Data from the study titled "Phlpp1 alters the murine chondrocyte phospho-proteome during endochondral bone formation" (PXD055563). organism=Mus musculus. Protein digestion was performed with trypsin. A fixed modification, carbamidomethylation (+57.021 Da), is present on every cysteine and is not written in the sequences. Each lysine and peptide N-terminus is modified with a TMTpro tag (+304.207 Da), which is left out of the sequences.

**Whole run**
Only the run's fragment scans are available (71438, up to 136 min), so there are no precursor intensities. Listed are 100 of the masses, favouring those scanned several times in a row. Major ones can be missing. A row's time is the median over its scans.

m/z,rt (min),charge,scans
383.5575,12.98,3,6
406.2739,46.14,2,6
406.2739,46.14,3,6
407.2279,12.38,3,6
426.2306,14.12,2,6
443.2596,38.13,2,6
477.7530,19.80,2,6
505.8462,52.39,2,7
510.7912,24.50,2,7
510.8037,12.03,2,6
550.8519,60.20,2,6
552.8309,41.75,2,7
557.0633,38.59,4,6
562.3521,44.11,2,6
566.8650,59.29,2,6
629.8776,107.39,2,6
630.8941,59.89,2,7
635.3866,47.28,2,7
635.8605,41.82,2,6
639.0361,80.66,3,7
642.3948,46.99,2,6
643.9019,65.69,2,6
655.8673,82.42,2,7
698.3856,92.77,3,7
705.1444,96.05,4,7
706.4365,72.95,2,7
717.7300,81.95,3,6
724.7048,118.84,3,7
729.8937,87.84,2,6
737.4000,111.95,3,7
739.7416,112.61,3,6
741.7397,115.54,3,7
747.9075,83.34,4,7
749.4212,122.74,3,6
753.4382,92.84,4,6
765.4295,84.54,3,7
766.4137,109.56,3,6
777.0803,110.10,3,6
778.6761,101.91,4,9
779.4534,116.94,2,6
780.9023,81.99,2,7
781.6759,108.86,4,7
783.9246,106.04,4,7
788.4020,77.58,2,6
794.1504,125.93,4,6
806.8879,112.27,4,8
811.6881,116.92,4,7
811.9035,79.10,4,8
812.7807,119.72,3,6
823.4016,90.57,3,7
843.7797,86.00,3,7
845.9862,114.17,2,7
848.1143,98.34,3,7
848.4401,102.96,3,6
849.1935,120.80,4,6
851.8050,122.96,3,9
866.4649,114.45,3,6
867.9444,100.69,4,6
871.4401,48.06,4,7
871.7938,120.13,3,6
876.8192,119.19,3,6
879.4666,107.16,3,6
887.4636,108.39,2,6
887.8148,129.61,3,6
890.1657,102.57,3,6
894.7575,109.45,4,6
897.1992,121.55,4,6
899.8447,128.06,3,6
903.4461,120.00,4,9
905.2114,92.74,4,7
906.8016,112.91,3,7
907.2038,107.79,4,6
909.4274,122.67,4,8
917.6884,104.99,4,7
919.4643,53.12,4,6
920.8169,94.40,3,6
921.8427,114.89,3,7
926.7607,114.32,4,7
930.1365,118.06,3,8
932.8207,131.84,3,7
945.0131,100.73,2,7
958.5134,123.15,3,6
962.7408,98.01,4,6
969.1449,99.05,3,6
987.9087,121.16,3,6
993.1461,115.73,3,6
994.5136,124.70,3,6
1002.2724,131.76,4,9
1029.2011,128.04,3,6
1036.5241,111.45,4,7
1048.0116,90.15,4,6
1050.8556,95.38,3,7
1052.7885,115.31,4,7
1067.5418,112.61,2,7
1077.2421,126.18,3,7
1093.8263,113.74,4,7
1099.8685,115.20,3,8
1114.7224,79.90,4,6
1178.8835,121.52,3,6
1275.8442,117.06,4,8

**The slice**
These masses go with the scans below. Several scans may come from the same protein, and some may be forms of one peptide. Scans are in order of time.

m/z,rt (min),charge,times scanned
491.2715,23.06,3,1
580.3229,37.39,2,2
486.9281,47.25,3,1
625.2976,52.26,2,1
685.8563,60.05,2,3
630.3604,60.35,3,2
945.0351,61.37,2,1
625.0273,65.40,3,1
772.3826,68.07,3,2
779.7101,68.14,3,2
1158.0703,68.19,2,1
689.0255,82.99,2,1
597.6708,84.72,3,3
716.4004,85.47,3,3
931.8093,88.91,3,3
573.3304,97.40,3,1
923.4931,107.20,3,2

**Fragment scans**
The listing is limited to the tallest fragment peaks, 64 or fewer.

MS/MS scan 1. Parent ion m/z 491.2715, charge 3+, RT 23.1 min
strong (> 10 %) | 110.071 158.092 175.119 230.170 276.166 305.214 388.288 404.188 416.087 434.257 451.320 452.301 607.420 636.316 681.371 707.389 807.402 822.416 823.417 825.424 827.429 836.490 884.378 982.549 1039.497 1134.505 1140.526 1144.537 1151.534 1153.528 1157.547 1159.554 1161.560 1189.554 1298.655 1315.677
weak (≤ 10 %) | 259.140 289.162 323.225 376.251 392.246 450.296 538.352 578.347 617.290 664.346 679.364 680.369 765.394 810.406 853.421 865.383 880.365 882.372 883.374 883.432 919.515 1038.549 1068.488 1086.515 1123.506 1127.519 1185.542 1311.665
Peak annotations: [(305.214, "whole tag"), (434.257, "b1"), (451.320, "y1"), (607.420, "y2"), (636.316, "b3"), (836.490, "y4"), (865.383, "b5"), (1038.549, "y6")]
Candidates:
- ESDNDRK (0.90)
From: Inositol polyphosphate-5-phosphatase A (Inpp5a, Q7TNC9)

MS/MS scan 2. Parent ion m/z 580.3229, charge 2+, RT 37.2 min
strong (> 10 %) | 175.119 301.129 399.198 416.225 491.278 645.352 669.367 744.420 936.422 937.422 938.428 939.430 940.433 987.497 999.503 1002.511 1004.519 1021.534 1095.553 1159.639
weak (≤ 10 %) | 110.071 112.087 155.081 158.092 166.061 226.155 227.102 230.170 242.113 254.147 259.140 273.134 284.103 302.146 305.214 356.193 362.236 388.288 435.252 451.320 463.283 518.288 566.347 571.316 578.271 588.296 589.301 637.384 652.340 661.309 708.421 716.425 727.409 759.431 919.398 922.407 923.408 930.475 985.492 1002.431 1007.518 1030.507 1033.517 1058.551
Peak annotations: [(112.087, "imm R-NH3"), (158.092, "y1-NH3"), (175.119, "y1"), (242.113, "PGS internal"), (302.146, "y3-NH3"), (305.214, "whole tag"), (362.236, "b1"), (399.198, "y4-NH3"), (416.225, "y4"), (463.283, "a2"), (491.278, "b2"), (571.316, "p-H2O(2+)"), (645.352, "b4"), (652.340, "y7-NH3"), (669.367, "y7"), (716.425, "a5"), (744.420, "b5"), (1159.639, "p")]
Candidates:
- GEPGVPGSR (0.99)
From: Collagen alpha-1(IX) chain (Col9a1, Q05722)

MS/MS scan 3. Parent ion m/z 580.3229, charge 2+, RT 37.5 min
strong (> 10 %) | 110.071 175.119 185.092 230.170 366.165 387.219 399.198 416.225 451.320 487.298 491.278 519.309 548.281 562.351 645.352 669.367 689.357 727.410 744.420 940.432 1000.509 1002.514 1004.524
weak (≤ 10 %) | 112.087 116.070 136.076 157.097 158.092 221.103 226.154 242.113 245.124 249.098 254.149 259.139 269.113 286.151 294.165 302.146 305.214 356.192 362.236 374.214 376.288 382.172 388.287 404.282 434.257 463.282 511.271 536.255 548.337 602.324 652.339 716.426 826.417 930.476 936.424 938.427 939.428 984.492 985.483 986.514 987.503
The same precursor as scan 2 and at about the same time. The peaks in common include that scan's b1, b2, b4, b5, y1, y4 and y7.
Peak annotations: [(112.087, "imm R-NH3"), (158.092, "y1-NH3"), (175.119, "y1"), (242.113, "PGS internal"), (245.124, "y2-NH3"), (254.149, "PGV internal"), (302.146, "y3-NH3"), (305.214, "whole tag"), (362.236, "b1"), (399.198, "y4-NH3"), (416.225, "y4"), (463.282, "a2"), (491.278, "b2"), (645.352, "b4"), (652.339, "y7-NH3"), (669.367, "y7"), (716.426, "a5"), (744.420, "b5")]
Candidates:
- GEPGVPGSR (0.99)
From: Collagen alpha-1(IX) chain (Col9a1, Q05722)

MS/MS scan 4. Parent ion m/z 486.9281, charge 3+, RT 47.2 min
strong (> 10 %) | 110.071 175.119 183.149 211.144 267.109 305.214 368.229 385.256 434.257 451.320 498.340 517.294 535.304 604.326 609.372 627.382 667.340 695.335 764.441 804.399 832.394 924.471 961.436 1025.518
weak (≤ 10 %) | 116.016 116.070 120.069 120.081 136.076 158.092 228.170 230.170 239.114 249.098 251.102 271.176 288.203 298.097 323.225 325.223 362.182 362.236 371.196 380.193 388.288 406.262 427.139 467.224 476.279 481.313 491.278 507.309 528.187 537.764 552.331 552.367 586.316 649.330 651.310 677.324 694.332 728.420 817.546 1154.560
Peak annotations: [(110.071, "imm H"), (158.092, "y1-NH3"), (175.119, "y1"), (183.149, "LP-CO internal"), (211.144, "LP internal"), (239.114, "HE-CO internal"), (249.098, "HE-H2O internal"), (267.109, "HE internal"), (271.176, "y2-NH3"), (288.203, "y2"), (298.097, "CH internal"), (305.214, "whole tag"), (362.182, "HEL-H2O internal"), (368.229, "y3-NH3"), (380.193, "HEL internal"), (385.256, "y3"), (406.262, "a1"), (427.139, "CHE internal"), (434.257, "b1"), (481.313, "y4-NH3"), (498.340, "y4"), (507.309, "a2"), (517.294, "b2-H2O"), (528.187, "TCHE internal"), (535.304, "b2"), (537.764, "b6(2+)"), (609.372, "y5-H2O"), (627.382, "y5"), (667.340, "a3"), (677.324, "b3-H2O"), (695.335, "b3"), (764.441, "y6"), (804.399, "a4"), (832.394, "b4"), (924.471, "y7"), (961.436, "b5"), (1025.518, "y8")]
Candidates:
- ETCHELPIR (0.99)
From: Collagen alpha-1(IX) chain (Col9a1, Q05722)

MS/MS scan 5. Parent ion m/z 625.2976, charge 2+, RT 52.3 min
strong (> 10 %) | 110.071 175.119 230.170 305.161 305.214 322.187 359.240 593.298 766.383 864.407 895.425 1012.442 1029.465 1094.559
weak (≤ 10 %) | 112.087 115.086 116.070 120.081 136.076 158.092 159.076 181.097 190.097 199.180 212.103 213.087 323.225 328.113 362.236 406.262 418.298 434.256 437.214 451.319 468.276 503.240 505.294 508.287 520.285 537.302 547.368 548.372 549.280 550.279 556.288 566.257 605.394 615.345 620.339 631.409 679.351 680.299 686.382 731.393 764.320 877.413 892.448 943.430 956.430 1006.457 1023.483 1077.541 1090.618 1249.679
Peak annotations: [(112.087, "imm R-NH3"), (120.081, "imm F"), (158.092, "y1-NH3"), (175.119, "y1"), (305.161, "y2-NH3"), (305.214, "whole tag"), (322.187, "y2"), (406.262, "b1"), (437.214, "y3"), (537.302, "b2"), (566.257, "y4"), (593.298, "p-CH4SO(2+)"), (620.339, "b3-CH4SO"), (864.407, "b5-CH4SO")]
Candidates:
- TMM(ox)EDFR (0.95)
From: Eukaryotic translation initiation factor 3 subunit B (Eif3b, Q8JZQ9)

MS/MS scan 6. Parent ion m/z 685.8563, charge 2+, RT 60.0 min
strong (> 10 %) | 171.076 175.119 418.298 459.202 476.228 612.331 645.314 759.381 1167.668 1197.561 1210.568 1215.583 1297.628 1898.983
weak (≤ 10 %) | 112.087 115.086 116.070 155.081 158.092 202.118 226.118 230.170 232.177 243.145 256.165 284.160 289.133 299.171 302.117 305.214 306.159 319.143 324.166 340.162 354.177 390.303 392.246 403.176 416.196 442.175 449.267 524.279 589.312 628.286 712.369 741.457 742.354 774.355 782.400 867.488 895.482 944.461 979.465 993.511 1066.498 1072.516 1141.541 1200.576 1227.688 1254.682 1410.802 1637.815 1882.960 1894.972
Peak annotations: [(112.087, "imm R-NH3"), (158.092, "y1-NH3"), (175.119, "y1"), (284.160, "P(ox)GL internal"), (289.133, "y2-NH3"), (302.117, "P(ox)GM internal"), (305.214, "whole tag"), (306.159, "y2"), (392.246, "b1"), (449.267, "b2"), (459.202, "y4-NH3"), (476.228, "y4"), (589.312, "y5"), (612.331, "b3"), (742.354, "y7-NH3"), (759.381, "y7"), (782.400, "b5"), (867.488, "a6"), (895.482, "b6"), (979.465, "y9")]
Candidates:
- SGYP(ox)GLP(ox)GMR (0.75)
- anything else (0.25)
From: Collagen alpha-1(IX) chain (Col9a1, Q05722), if the peptide is right

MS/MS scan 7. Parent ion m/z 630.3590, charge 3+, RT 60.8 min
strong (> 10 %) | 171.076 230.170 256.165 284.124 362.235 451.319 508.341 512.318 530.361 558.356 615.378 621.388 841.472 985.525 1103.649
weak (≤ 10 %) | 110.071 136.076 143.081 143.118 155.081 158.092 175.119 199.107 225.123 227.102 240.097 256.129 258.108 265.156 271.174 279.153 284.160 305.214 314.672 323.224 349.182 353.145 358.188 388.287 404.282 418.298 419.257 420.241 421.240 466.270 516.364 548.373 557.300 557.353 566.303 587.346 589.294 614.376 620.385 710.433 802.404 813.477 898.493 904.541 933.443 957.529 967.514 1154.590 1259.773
Peak annotations: [(143.081, "P(ox)G-CO internal"), (155.081, "GP internal"), (171.076, "P(ox)G internal"), (199.107, "PE-CO internal"), (227.102, "PE internal"), (240.097, "GSP(ox)-H2O internal"), (258.108, "GSP(ox) internal"), (284.124, "GPE internal"), (284.160, "P(ox)GI internal"), (305.214, "whole tag"), (362.235, "b1"), (451.319, "y1"), (508.341, "y2"), (530.361, "a3"), (558.356, "b3"), (615.378, "b4"), (621.388, "y3"), (813.477, "a6"), (841.472, "b6"), (898.493, "b7"), (904.541, "y6"), (957.529, "a8"), (967.514, "b8-H2O"), (985.525, "b8")]
Candidates:
- GPVGPEGSP(ox)GIP(ox)GK (0.70)
- anything else (0.30)
From: Collagen alpha-1(IX) chain (Col9a1, Q05722), if the peptide is right

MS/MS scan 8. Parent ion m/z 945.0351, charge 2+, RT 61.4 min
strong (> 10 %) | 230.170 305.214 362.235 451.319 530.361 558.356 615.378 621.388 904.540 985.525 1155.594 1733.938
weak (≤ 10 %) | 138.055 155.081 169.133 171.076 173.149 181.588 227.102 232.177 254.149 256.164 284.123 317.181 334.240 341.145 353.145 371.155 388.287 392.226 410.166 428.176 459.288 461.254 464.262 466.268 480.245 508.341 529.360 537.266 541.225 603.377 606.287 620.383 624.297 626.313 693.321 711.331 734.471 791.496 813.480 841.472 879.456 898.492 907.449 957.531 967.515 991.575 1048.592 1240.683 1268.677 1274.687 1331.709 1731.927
Peak annotations: [(155.081, "GP internal"), (171.076, "P(ox)G internal"), (227.102, "PE internal"), (254.149, "PVG internal"), (284.123, "GPE internal"), (305.214, "whole tag"), (334.240, "a1"), (341.145, "GPEG internal"), (362.235, "b1"), (371.155, "PEGS internal"), (451.319, "y1"), (459.288, "b2"), (480.245, "PVGPE internal"), (508.341, "y2"), (530.361, "a3"), (537.266, "PVGPEG internal"), (541.225, "PEGSP(ox)G internal"), (558.356, "b3"), (603.377, "y3-H2O"), (615.378, "b4"), (621.388, "y3"), (734.471, "y4"), (791.496, "y5"), (813.480, "a6"), (841.472, "b6"), (898.492, "b7"), (904.540, "y6"), (957.531, "a8"), (967.515, "b8-H2O"), (985.525, "b8"), (991.575, "y7"), (1048.592, "y8"), (1155.594, "b10"), (1240.683, "a11"), (1268.677, "b11"), (1274.687, "y10"), (1331.709, "y11")]
Candidates:
- GPVGPEGSP(ox)GIP(ox)GK (0.90)
From: Collagen alpha-1(IX) chain (Col9a1, Q05722)

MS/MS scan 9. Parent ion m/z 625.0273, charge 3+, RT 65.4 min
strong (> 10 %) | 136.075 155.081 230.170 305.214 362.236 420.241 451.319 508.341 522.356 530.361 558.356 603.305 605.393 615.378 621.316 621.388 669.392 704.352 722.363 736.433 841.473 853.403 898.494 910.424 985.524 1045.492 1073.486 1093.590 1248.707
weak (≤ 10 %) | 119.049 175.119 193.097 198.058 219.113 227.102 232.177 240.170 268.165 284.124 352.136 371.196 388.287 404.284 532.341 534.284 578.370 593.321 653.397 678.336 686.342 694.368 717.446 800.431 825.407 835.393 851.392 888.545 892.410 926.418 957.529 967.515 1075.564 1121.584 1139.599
Relative to scan 8, this peptide measures about 16.00 Da lighter. Shared peaks include that scan's b3, b4, b6, b7, b8, y1, y2 and y3. Moved by the same mass: that scan's b10 to 1139.599, y6 to 888.545.
Peak annotations: [(268.165, "PGI internal"), (284.124, "GPE internal"), (305.214, "whole tag"), (362.236, "b1"), (451.319, "y1"), (508.341, "y2"), (530.361, "a3"), (558.356, "b3"), (615.378, "b4"), (621.388, "y3"), (717.446, "y4-NH3"), (841.473, "b6"), (888.545, "y6"), (898.494, "b7"), (957.529, "a8"), (967.515, "b8-H2O"), (985.524, "b8"), (1121.584, "b10-H2O"), (1139.599, "b10")]
Candidates:
- GPVGPEGSPGIP(ox)GK (0.75)
- anything else (0.25)
From: Collagen alpha-1(IX) chain (Col9a1, Q05722), if the peptide is right

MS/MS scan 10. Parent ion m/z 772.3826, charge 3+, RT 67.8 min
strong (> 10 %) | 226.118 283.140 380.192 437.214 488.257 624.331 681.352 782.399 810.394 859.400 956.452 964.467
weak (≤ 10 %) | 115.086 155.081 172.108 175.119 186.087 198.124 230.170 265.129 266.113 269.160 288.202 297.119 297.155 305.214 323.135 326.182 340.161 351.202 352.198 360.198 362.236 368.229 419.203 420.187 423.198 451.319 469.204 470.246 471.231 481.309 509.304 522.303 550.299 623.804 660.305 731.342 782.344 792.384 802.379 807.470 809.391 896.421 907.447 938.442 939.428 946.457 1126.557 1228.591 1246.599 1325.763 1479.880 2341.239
Peak annotations: [(155.081, "PG internal"), (175.119, "y1"), (186.087, "QG internal"), (198.124, "PQ-CO internal"), (226.118, "PQ internal"), (283.140, "GPQ internal"), (297.155, "PGAA internal"), (305.214, "whole tag"), (340.161, "GPQG internal"), (360.198, "y3"), (362.236, "b1"), (380.192, "PGPQ internal"), (437.214, "PGPQG internal"), (469.204, "PGAAGD internal"), (470.246, "y4-H2O"), (471.231, "y4-NH3"), (481.309, "a2"), (488.257, "y4"), (509.304, "b2"), (550.299, "PGPQGI internal"), (624.331, "b3"), (660.305, "y6"), (681.352, "b4"), (731.342, "y7"), (782.399, "a5"), (792.384, "b5-H2O"), (802.379, "y8"), (809.391, "y17-NH3(2+)"), (810.394, "b5"), (859.400, "y9"), (907.447, "b6"), (938.442, "y10-H2O"), (939.428, "y10-NH3"), (946.457, "b7-H2O"), (956.452, "y10"), (964.467, "b7"), (1126.557, "y12"), (1228.591, "b10-H2O"), (1246.599, "b10")]
Candidates:
- GFDGEPGPQGIPGAAGDQGQR (0.99)
From: Collagen alpha-1(IX) chain (Col9a1, Q05722)

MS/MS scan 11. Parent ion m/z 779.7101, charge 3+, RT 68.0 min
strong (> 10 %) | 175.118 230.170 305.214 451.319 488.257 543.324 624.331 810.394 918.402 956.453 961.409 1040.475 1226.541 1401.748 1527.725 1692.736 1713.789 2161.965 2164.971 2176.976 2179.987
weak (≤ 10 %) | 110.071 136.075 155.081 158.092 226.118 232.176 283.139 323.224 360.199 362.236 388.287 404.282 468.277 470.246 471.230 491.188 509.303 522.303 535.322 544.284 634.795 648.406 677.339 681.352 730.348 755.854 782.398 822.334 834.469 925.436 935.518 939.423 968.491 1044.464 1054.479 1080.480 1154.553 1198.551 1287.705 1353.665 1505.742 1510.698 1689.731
Peak annotations: [(158.092, "y1-NH3"), (175.118, "y1"), (226.118, "PGA internal"), (283.139, "GPQ internal"), (305.214, "whole tag"), (360.199, "y3"), (362.236, "b1"), (470.246, "y4-H2O"), (471.230, "y4-NH3"), (488.257, "y4"), (509.303, "b2"), (624.331, "b3"), (681.352, "b4"), (939.423, "y10-NH3"), (956.453, "y10"), (1505.742, "y16"), (1713.789, "y18")]
Candidates:
- GFDGEPGPQGIPGAAGDQGQR plus a sodium ion in place of a proton (+21.982 Da), site not determined (0.40)
- anything else (0.60)
From: Collagen alpha-1(IX) chain (Col9a1, Q05722), if the peptide is right

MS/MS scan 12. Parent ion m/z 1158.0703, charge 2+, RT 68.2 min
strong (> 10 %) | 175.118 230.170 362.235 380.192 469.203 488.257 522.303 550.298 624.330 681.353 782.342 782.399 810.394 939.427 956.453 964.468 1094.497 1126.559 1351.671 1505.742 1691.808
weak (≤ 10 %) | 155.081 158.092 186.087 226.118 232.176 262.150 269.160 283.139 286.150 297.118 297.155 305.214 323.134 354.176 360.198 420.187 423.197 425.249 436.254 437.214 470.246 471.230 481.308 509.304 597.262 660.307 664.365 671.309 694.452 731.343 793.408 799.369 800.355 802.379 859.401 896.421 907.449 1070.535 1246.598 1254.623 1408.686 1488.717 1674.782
Same neutral mass as scan 10, at another charge and at about the same time. Shared peaks include scan 10's y3, y4, y6, y7, y8, y9, y10 and y12.
Peak annotations: [(155.081, "PG internal"), (158.092, "y1-NH3"), (175.118, "y1"), (186.087, "QG internal"), (226.118, "PQ internal"), (283.139, "GPQ internal"), (286.150, "y2-NH3"), (297.155, "PGAA internal"), (305.214, "whole tag"), (354.176, "PGAAG internal"), (360.198, "y3"), (362.235, "b1"), (380.192, "PGPQ internal"), (437.214, "PGPQG internal"), (469.203, "PGAAGD internal"), (470.246, "y4-H2O"), (471.230, "y4-NH3"), (481.308, "a2"), (488.257, "y4"), (509.304, "b2"), (550.298, "PGPQGI internal"), (624.330, "b3"), (660.307, "y6"), (681.353, "b4"), (731.343, "y7"), (782.399, "a5"), (802.379, "y8"), (810.394, "b5"), (859.401, "y9"), (907.449, "b6"), (939.427, "y10-NH3"), (956.453, "y10"), (964.468, "b7"), (1126.559, "y12"), (1246.598, "b10"), (1254.623, "y13"), (1351.671, "y14"), (1408.686, "y15"), (1488.717, "y16-NH3"), (1505.742, "y16"), (1674.782, "y18-NH3"), (1691.808, "y18")]
Candidates:
- GFDGEPGPQGIPGAAGDQGQR (0.99)
From: Collagen alpha-1(IX) chain (Col9a1, Q05722)

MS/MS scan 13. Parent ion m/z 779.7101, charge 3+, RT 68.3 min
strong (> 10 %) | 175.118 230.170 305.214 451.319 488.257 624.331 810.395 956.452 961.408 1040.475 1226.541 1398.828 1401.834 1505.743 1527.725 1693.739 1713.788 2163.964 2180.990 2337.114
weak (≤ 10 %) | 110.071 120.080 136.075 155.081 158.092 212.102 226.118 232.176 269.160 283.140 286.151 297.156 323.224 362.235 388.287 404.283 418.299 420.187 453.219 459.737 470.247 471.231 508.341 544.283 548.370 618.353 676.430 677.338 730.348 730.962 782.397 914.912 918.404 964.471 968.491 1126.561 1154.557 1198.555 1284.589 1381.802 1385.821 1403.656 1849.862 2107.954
Peak annotations: no ion series assigned
Candidates: unassigned

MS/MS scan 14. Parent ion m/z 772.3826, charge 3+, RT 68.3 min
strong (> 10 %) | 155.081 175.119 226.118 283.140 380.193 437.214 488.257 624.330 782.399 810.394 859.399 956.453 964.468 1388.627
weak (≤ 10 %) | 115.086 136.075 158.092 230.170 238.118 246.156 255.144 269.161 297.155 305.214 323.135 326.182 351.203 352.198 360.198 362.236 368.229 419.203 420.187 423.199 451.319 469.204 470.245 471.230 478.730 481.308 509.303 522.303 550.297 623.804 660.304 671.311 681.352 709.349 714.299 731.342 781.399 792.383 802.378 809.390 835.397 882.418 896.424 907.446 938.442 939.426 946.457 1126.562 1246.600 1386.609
The same precursor as scan 10. The peaks in common include scan 10's y3, y4, y6, y7, y8, y9, y10 and y12.
Peak annotations: [(155.081, "PG internal"), (158.092, "y1-NH3"), (175.119, "y1"), (226.118, "PQ internal"), (283.140, "GPQ internal"), (297.155, "PGAA internal"), (305.214, "whole tag"), (360.198, "y3"), (362.236, "b1"), (380.193, "PGPQ internal"), (437.214, "PGPQG internal"), (469.204, "PGAAGD internal"), (470.245, "y4-H2O"), (471.230, "y4-NH3"), (478.730, "y10(2+)"), (481.308, "a2"), (488.257, "y4"), (509.303, "b2"), (550.297, "PGPQGI internal"), (624.330, "b3"), (660.304, "y6"), (681.352, "b4"), (731.342, "y7"), (782.399, "a5"), (792.383, "b5-H2O"), (802.378, "y8"), (809.390, "y17-NH3(2+)"), (810.394, "b5"), (859.399, "y9"), (907.446, "b6"), (938.442, "y10-H2O"), (939.426, "y10-NH3"), (946.457, "b7-H2O"), (956.453, "y10"), (964.468, "b7"), (1126.562, "y12"), (1246.600, "b10")]
Candidates:
- GFDGEPGPQGIPGAAGDQGQR (0.99)
From: Collagen alpha-1(IX) chain (Col9a1, Q05722)

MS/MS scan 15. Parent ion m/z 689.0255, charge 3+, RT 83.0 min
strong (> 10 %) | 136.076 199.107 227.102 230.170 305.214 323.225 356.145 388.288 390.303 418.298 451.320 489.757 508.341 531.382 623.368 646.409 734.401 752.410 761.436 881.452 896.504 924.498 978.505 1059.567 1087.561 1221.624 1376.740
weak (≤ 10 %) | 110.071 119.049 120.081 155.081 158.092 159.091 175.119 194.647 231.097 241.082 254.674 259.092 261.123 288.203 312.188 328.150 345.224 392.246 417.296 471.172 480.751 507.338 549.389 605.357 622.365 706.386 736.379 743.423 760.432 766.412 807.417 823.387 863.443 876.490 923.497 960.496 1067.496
Peak annotations: [(136.076, "imm Y"), (199.107, "PE-CO internal"), (227.102, "PE internal"), (231.097, "EE-CO internal"), (241.082, "EE-H2O internal"), (254.674, "y2(2+)"), (259.092, "EE internal"), (261.123, "YP internal"), (305.214, "whole tag"), (312.188, "y3(2+)"), (356.145, "PEE internal"), (390.303, "a1"), (418.298, "b1"), (451.320, "y1"), (471.172, "PEED internal"), (480.751, "y6-H2O(2+)"), (489.757, "y6(2+)"), (508.341, "y2"), (531.382, "b2"), (605.357, "y3-H2O"), (623.368, "y3"), (646.409, "b3"), (734.401, "y4-H2O"), (743.423, "b4-H2O"), (752.410, "y4"), (761.436, "b4"), (863.443, "y5-H2O"), (881.452, "y5"), (896.504, "a5"), (924.498, "b5"), (960.496, "y6-H2O"), (978.505, "y6"), (1059.567, "a6"), (1087.561, "b6")]
Candidates:
- IIN(deam)DYYPEEDGK (0.99)
From: Eukaryotic translation initiation factor 3 subunit B (Eif3b, Q8JZQ9)

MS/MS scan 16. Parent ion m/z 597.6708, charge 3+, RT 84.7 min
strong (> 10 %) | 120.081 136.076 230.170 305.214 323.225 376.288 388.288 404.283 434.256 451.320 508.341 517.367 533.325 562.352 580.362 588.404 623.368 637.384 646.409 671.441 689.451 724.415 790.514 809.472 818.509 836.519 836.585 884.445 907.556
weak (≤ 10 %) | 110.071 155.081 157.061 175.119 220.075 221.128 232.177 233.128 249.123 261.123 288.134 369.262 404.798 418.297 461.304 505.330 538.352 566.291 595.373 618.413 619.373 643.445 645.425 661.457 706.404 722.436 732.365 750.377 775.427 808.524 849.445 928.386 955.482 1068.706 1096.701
Peak annotations: [(120.081, "imm F"), (221.128, "TF-CO internal"), (249.123, "TF internal"), (305.214, "whole tag"), (376.288, "a1"), (404.283, "b1"), (451.320, "y1"), (517.367, "b2"), (562.352, "y2-H2O"), (580.362, "y2"), (588.404, "b3"), (619.373, "y3-H2O"), (637.384, "y3"), (661.457, "a4"), (671.441, "b4-H2O"), (689.451, "b4"), (706.404, "y4-H2O"), (724.415, "y4"), (808.524, "a5"), (818.509, "b5-H2O"), (836.519, "b5"), (884.445, "y5"), (907.556, "b6"), (955.482, "y6")]
Candidates:
- VIATFACSGEK (0.99)
From: 4-trimethylaminobutyraldehyde dehydrogenase (Aldh9a1, Q9JLJ2)

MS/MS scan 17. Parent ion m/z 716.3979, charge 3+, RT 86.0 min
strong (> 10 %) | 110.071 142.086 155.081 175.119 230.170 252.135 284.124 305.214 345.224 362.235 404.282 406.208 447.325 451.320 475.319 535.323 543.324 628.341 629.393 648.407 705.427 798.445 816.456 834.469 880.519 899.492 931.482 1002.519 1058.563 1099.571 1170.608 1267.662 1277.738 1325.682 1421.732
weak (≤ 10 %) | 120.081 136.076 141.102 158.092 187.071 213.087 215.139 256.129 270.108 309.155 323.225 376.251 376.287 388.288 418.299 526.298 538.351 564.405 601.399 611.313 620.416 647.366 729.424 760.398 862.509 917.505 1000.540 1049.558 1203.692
Peak annotations: [(155.081, "PG internal"), (158.092, "y1-NH3"), (175.119, "y1"), (187.071, "GE internal"), (252.135, "PGP internal"), (284.124, "PGE internal"), (305.214, "whole tag"), (309.155, "GPPG internal"), (345.224, "y3"), (362.235, "b1"), (406.208, "PGPPG internal"), (447.325, "a2"), (475.319, "b2"), (601.399, "a4"), (611.313, "y6-NH3"), (628.341, "y6"), (629.393, "b4"), (798.445, "y8"), (862.509, "b7-H2O"), (880.519, "b7"), (899.492, "y9"), (1000.540, "y10"), (1170.608, "y12"), (1267.662, "y13"), (1421.732, "y15")]
Candidates:
- GIPGPPGPP(ox)GTTGLPGELGR (0.70)
- anything else (0.30)
From: Collagen alpha-1(IX) chain (Col9a1, Q05722), if the peptide is right

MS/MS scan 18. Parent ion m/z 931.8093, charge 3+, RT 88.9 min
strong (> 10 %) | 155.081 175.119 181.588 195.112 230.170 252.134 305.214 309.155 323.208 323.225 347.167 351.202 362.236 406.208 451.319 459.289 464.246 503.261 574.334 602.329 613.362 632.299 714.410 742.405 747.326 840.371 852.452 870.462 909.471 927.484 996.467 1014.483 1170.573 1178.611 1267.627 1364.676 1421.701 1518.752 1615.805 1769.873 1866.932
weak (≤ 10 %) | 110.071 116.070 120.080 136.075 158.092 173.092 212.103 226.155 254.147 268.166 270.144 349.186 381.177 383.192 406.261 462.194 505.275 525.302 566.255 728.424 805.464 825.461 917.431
Peak annotations: [(155.081, "PG internal"), (158.092, "y1-NH3"), (175.119, "y1"), (195.112, "PP internal"), (252.134, "PPG internal"), (268.166, "PGI internal"), (305.214, "whole tag"), (309.155, "GPPG internal"), (347.167, "y3"), (349.186, "PPGP internal"), (351.202, "PPGV internal"), (362.236, "b1"), (381.177, "PPGE internal"), (383.192, "PGID internal"), (406.208, "PGPPG internal"), (459.289, "b2"), (462.194, "y4"), (503.261, "PPGPPG internal"), (505.275, "PGPPGV internal"), (566.255, "PPGEQG internal"), (613.362, "b4"), (632.299, "y6"), (714.410, "a5"), (742.405, "b5"), (747.326, "y7"), (852.452, "b6-H2O"), (870.462, "b6"), (909.471, "b7-H2O"), (917.431, "y9"), (927.484, "b7"), (996.467, "y10-H2O"), (1014.483, "y10"), (1170.573, "y12"), (1178.611, "b10"), (1267.627, "y13"), (1364.676, "y14"), (1421.701, "y15"), (1518.752, "y16"), (1615.805, "y17"), (1769.873, "y19"), (1866.932, "y20")]
Candidates:
- GPPGEQGPPGPPGPPGVPGIDGIDGDR (0.99)
From: Collagen alpha-1(IX) chain (Col9a1, Q05722)

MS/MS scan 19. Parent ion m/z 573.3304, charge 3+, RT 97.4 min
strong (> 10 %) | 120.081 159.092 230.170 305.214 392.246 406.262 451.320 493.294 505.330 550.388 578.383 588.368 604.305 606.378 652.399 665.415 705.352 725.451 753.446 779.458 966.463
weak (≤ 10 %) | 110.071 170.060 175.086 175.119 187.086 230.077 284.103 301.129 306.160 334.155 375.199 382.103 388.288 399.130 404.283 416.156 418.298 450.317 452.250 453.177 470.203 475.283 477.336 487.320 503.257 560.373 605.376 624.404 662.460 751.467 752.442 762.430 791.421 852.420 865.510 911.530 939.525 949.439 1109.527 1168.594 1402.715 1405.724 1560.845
Peak annotations: [(120.081, "imm F"), (159.092, "imm W"), (230.077, "ND internal"), (301.129, "WN internal"), (305.214, "whole tag"), (306.160, "FW-CO internal"), (334.155, "FW internal"), (406.262, "b1"), (416.156, "WND internal"), (451.320, "y1"), (475.283, "b2-H2O"), (493.294, "b2"), (550.388, "y2"), (578.383, "a3"), (588.368, "b3-H2O"), (606.378, "b3"), (665.415, "y3"), (725.451, "a4"), (753.446, "b4"), (762.430, "y4-NH3"), (779.458, "y4"), (911.530, "a5"), (939.525, "b5"), (1168.594, "b7")]
Candidates:
- TSIFWNDVK (0.99)
From: Eukaryotic translation initiation factor 3 subunit B (Eif3b, Q8JZQ9)

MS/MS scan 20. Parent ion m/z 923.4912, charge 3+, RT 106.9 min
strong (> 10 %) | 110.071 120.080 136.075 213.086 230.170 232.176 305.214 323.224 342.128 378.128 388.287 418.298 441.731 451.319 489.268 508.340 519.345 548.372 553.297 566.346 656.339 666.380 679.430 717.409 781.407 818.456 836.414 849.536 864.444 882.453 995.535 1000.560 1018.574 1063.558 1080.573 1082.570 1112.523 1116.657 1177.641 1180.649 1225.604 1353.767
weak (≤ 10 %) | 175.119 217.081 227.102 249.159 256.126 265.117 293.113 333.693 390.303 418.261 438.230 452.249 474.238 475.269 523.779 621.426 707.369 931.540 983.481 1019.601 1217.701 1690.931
Peak annotations: [(136.075, "imm Y"), (305.214, "whole tag"), (451.319, "y1"), (452.249, "b1"), (553.297, "b2"), (566.346, "y2"), (666.380, "b3"), (679.430, "y3"), (717.409, "b4-CH4SO"), (781.407, "b4"), (818.456, "b5-CH4SO"), (849.536, "y5"), (864.444, "b5-H2O"), (882.453, "b5"), (931.540, "b6-CH4SO"), (995.535, "b6"), (1018.574, "b7-CH4SO"), (1019.601, "y7-CH4SO"), (1082.570, "b7"), (1116.657, "y8-CH4SO"), (1177.641, "b8-H2O"), (1180.649, "y8"), (1217.701, "y9-CH4SO")]
Candidates:
- M(ox)TLDTLSIYETPSM(ox)GLLDK (0.99)
From: Eukaryotic translation initiation factor 3 subunit B (Eif3b, Q8JZQ9)
Probably co-isolated: CLEEFELLGK, charge 2, m/z 923.52; its peaks: y2 508.340, y3 621.426, b3 707.369, b4 836.414, b5 983.481, b6 1112.523, b7 1225.604

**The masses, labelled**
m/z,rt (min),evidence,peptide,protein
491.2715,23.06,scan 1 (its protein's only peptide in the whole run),ESDNDRK,Inpp5a (rests on one peptide)
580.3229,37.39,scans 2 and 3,GEPGVPGSR,Col9a1
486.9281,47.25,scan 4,ETCHELPIR,Col9a1
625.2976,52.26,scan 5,TMM(ox)EDFR,Eif3b
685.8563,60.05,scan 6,SGYP(ox)GLP(ox)GMR (uncertain),"Col9a1, if the peptide is right"
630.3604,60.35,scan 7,GPVGPEGSP(ox)GIP(ox)GK (uncertain),"Col9a1, if the peptide is right"
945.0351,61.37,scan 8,GPVGPEGSP(ox)GIP(ox)GK,Col9a1
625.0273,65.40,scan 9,GPVGPEGSPGIP(ox)GK (uncertain),"Col9a1, if the peptide is right"
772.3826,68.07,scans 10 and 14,GFDGEPGPQGIPGAAGDQGQR,Col9a1
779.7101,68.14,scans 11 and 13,GFDGEPGPQGIPGAAGDQGQR with a sodium ion in place of a proton (+21.982 Da); the site is not settled (only a guess),"Col9a1, if the peptide is right"
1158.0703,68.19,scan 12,GFDGEPGPQGIPGAAGDQGQR,Col9a1
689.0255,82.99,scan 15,IIN(deam)DYYPEEDGK,Eif3b
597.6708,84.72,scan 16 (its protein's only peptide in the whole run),VIATFACSGEK,Aldh9a1 (rests on one peptide)
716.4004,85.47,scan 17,GIPGPPGPP(ox)GTTGLPGELGR (uncertain),"Col9a1, if the peptide is right"
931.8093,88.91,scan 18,GPPGEQGPPGPPGPPGVPGIDGIDGDR,Col9a1
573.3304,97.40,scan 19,TSIFWNDVK,Eif3b
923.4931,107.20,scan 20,M(ox)TLDTLSIYETPSM(ox)GLLDK,Eif3b

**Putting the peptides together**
- Scans 2, 3, 4, 8, 10, 12, 14 and 18: 5 peptides of Collagen alpha-1(IX) chain (Col9a1, Q05722). These scans cover residues 250-258, 269-295, 344-352, 487-507 and 628-641 of its 921 residues. Scans 6, 7, 9, 11 and 17 may belong here too.
- Scans 5, 15, 19 and 20: 4 peptides of Eukaryotic translation initiation factor 3 subunit B (Eif3b, Q8JZQ9). These scans cover residues 206-217, 305-313, 430-448 and 741-747 of its 803 residues.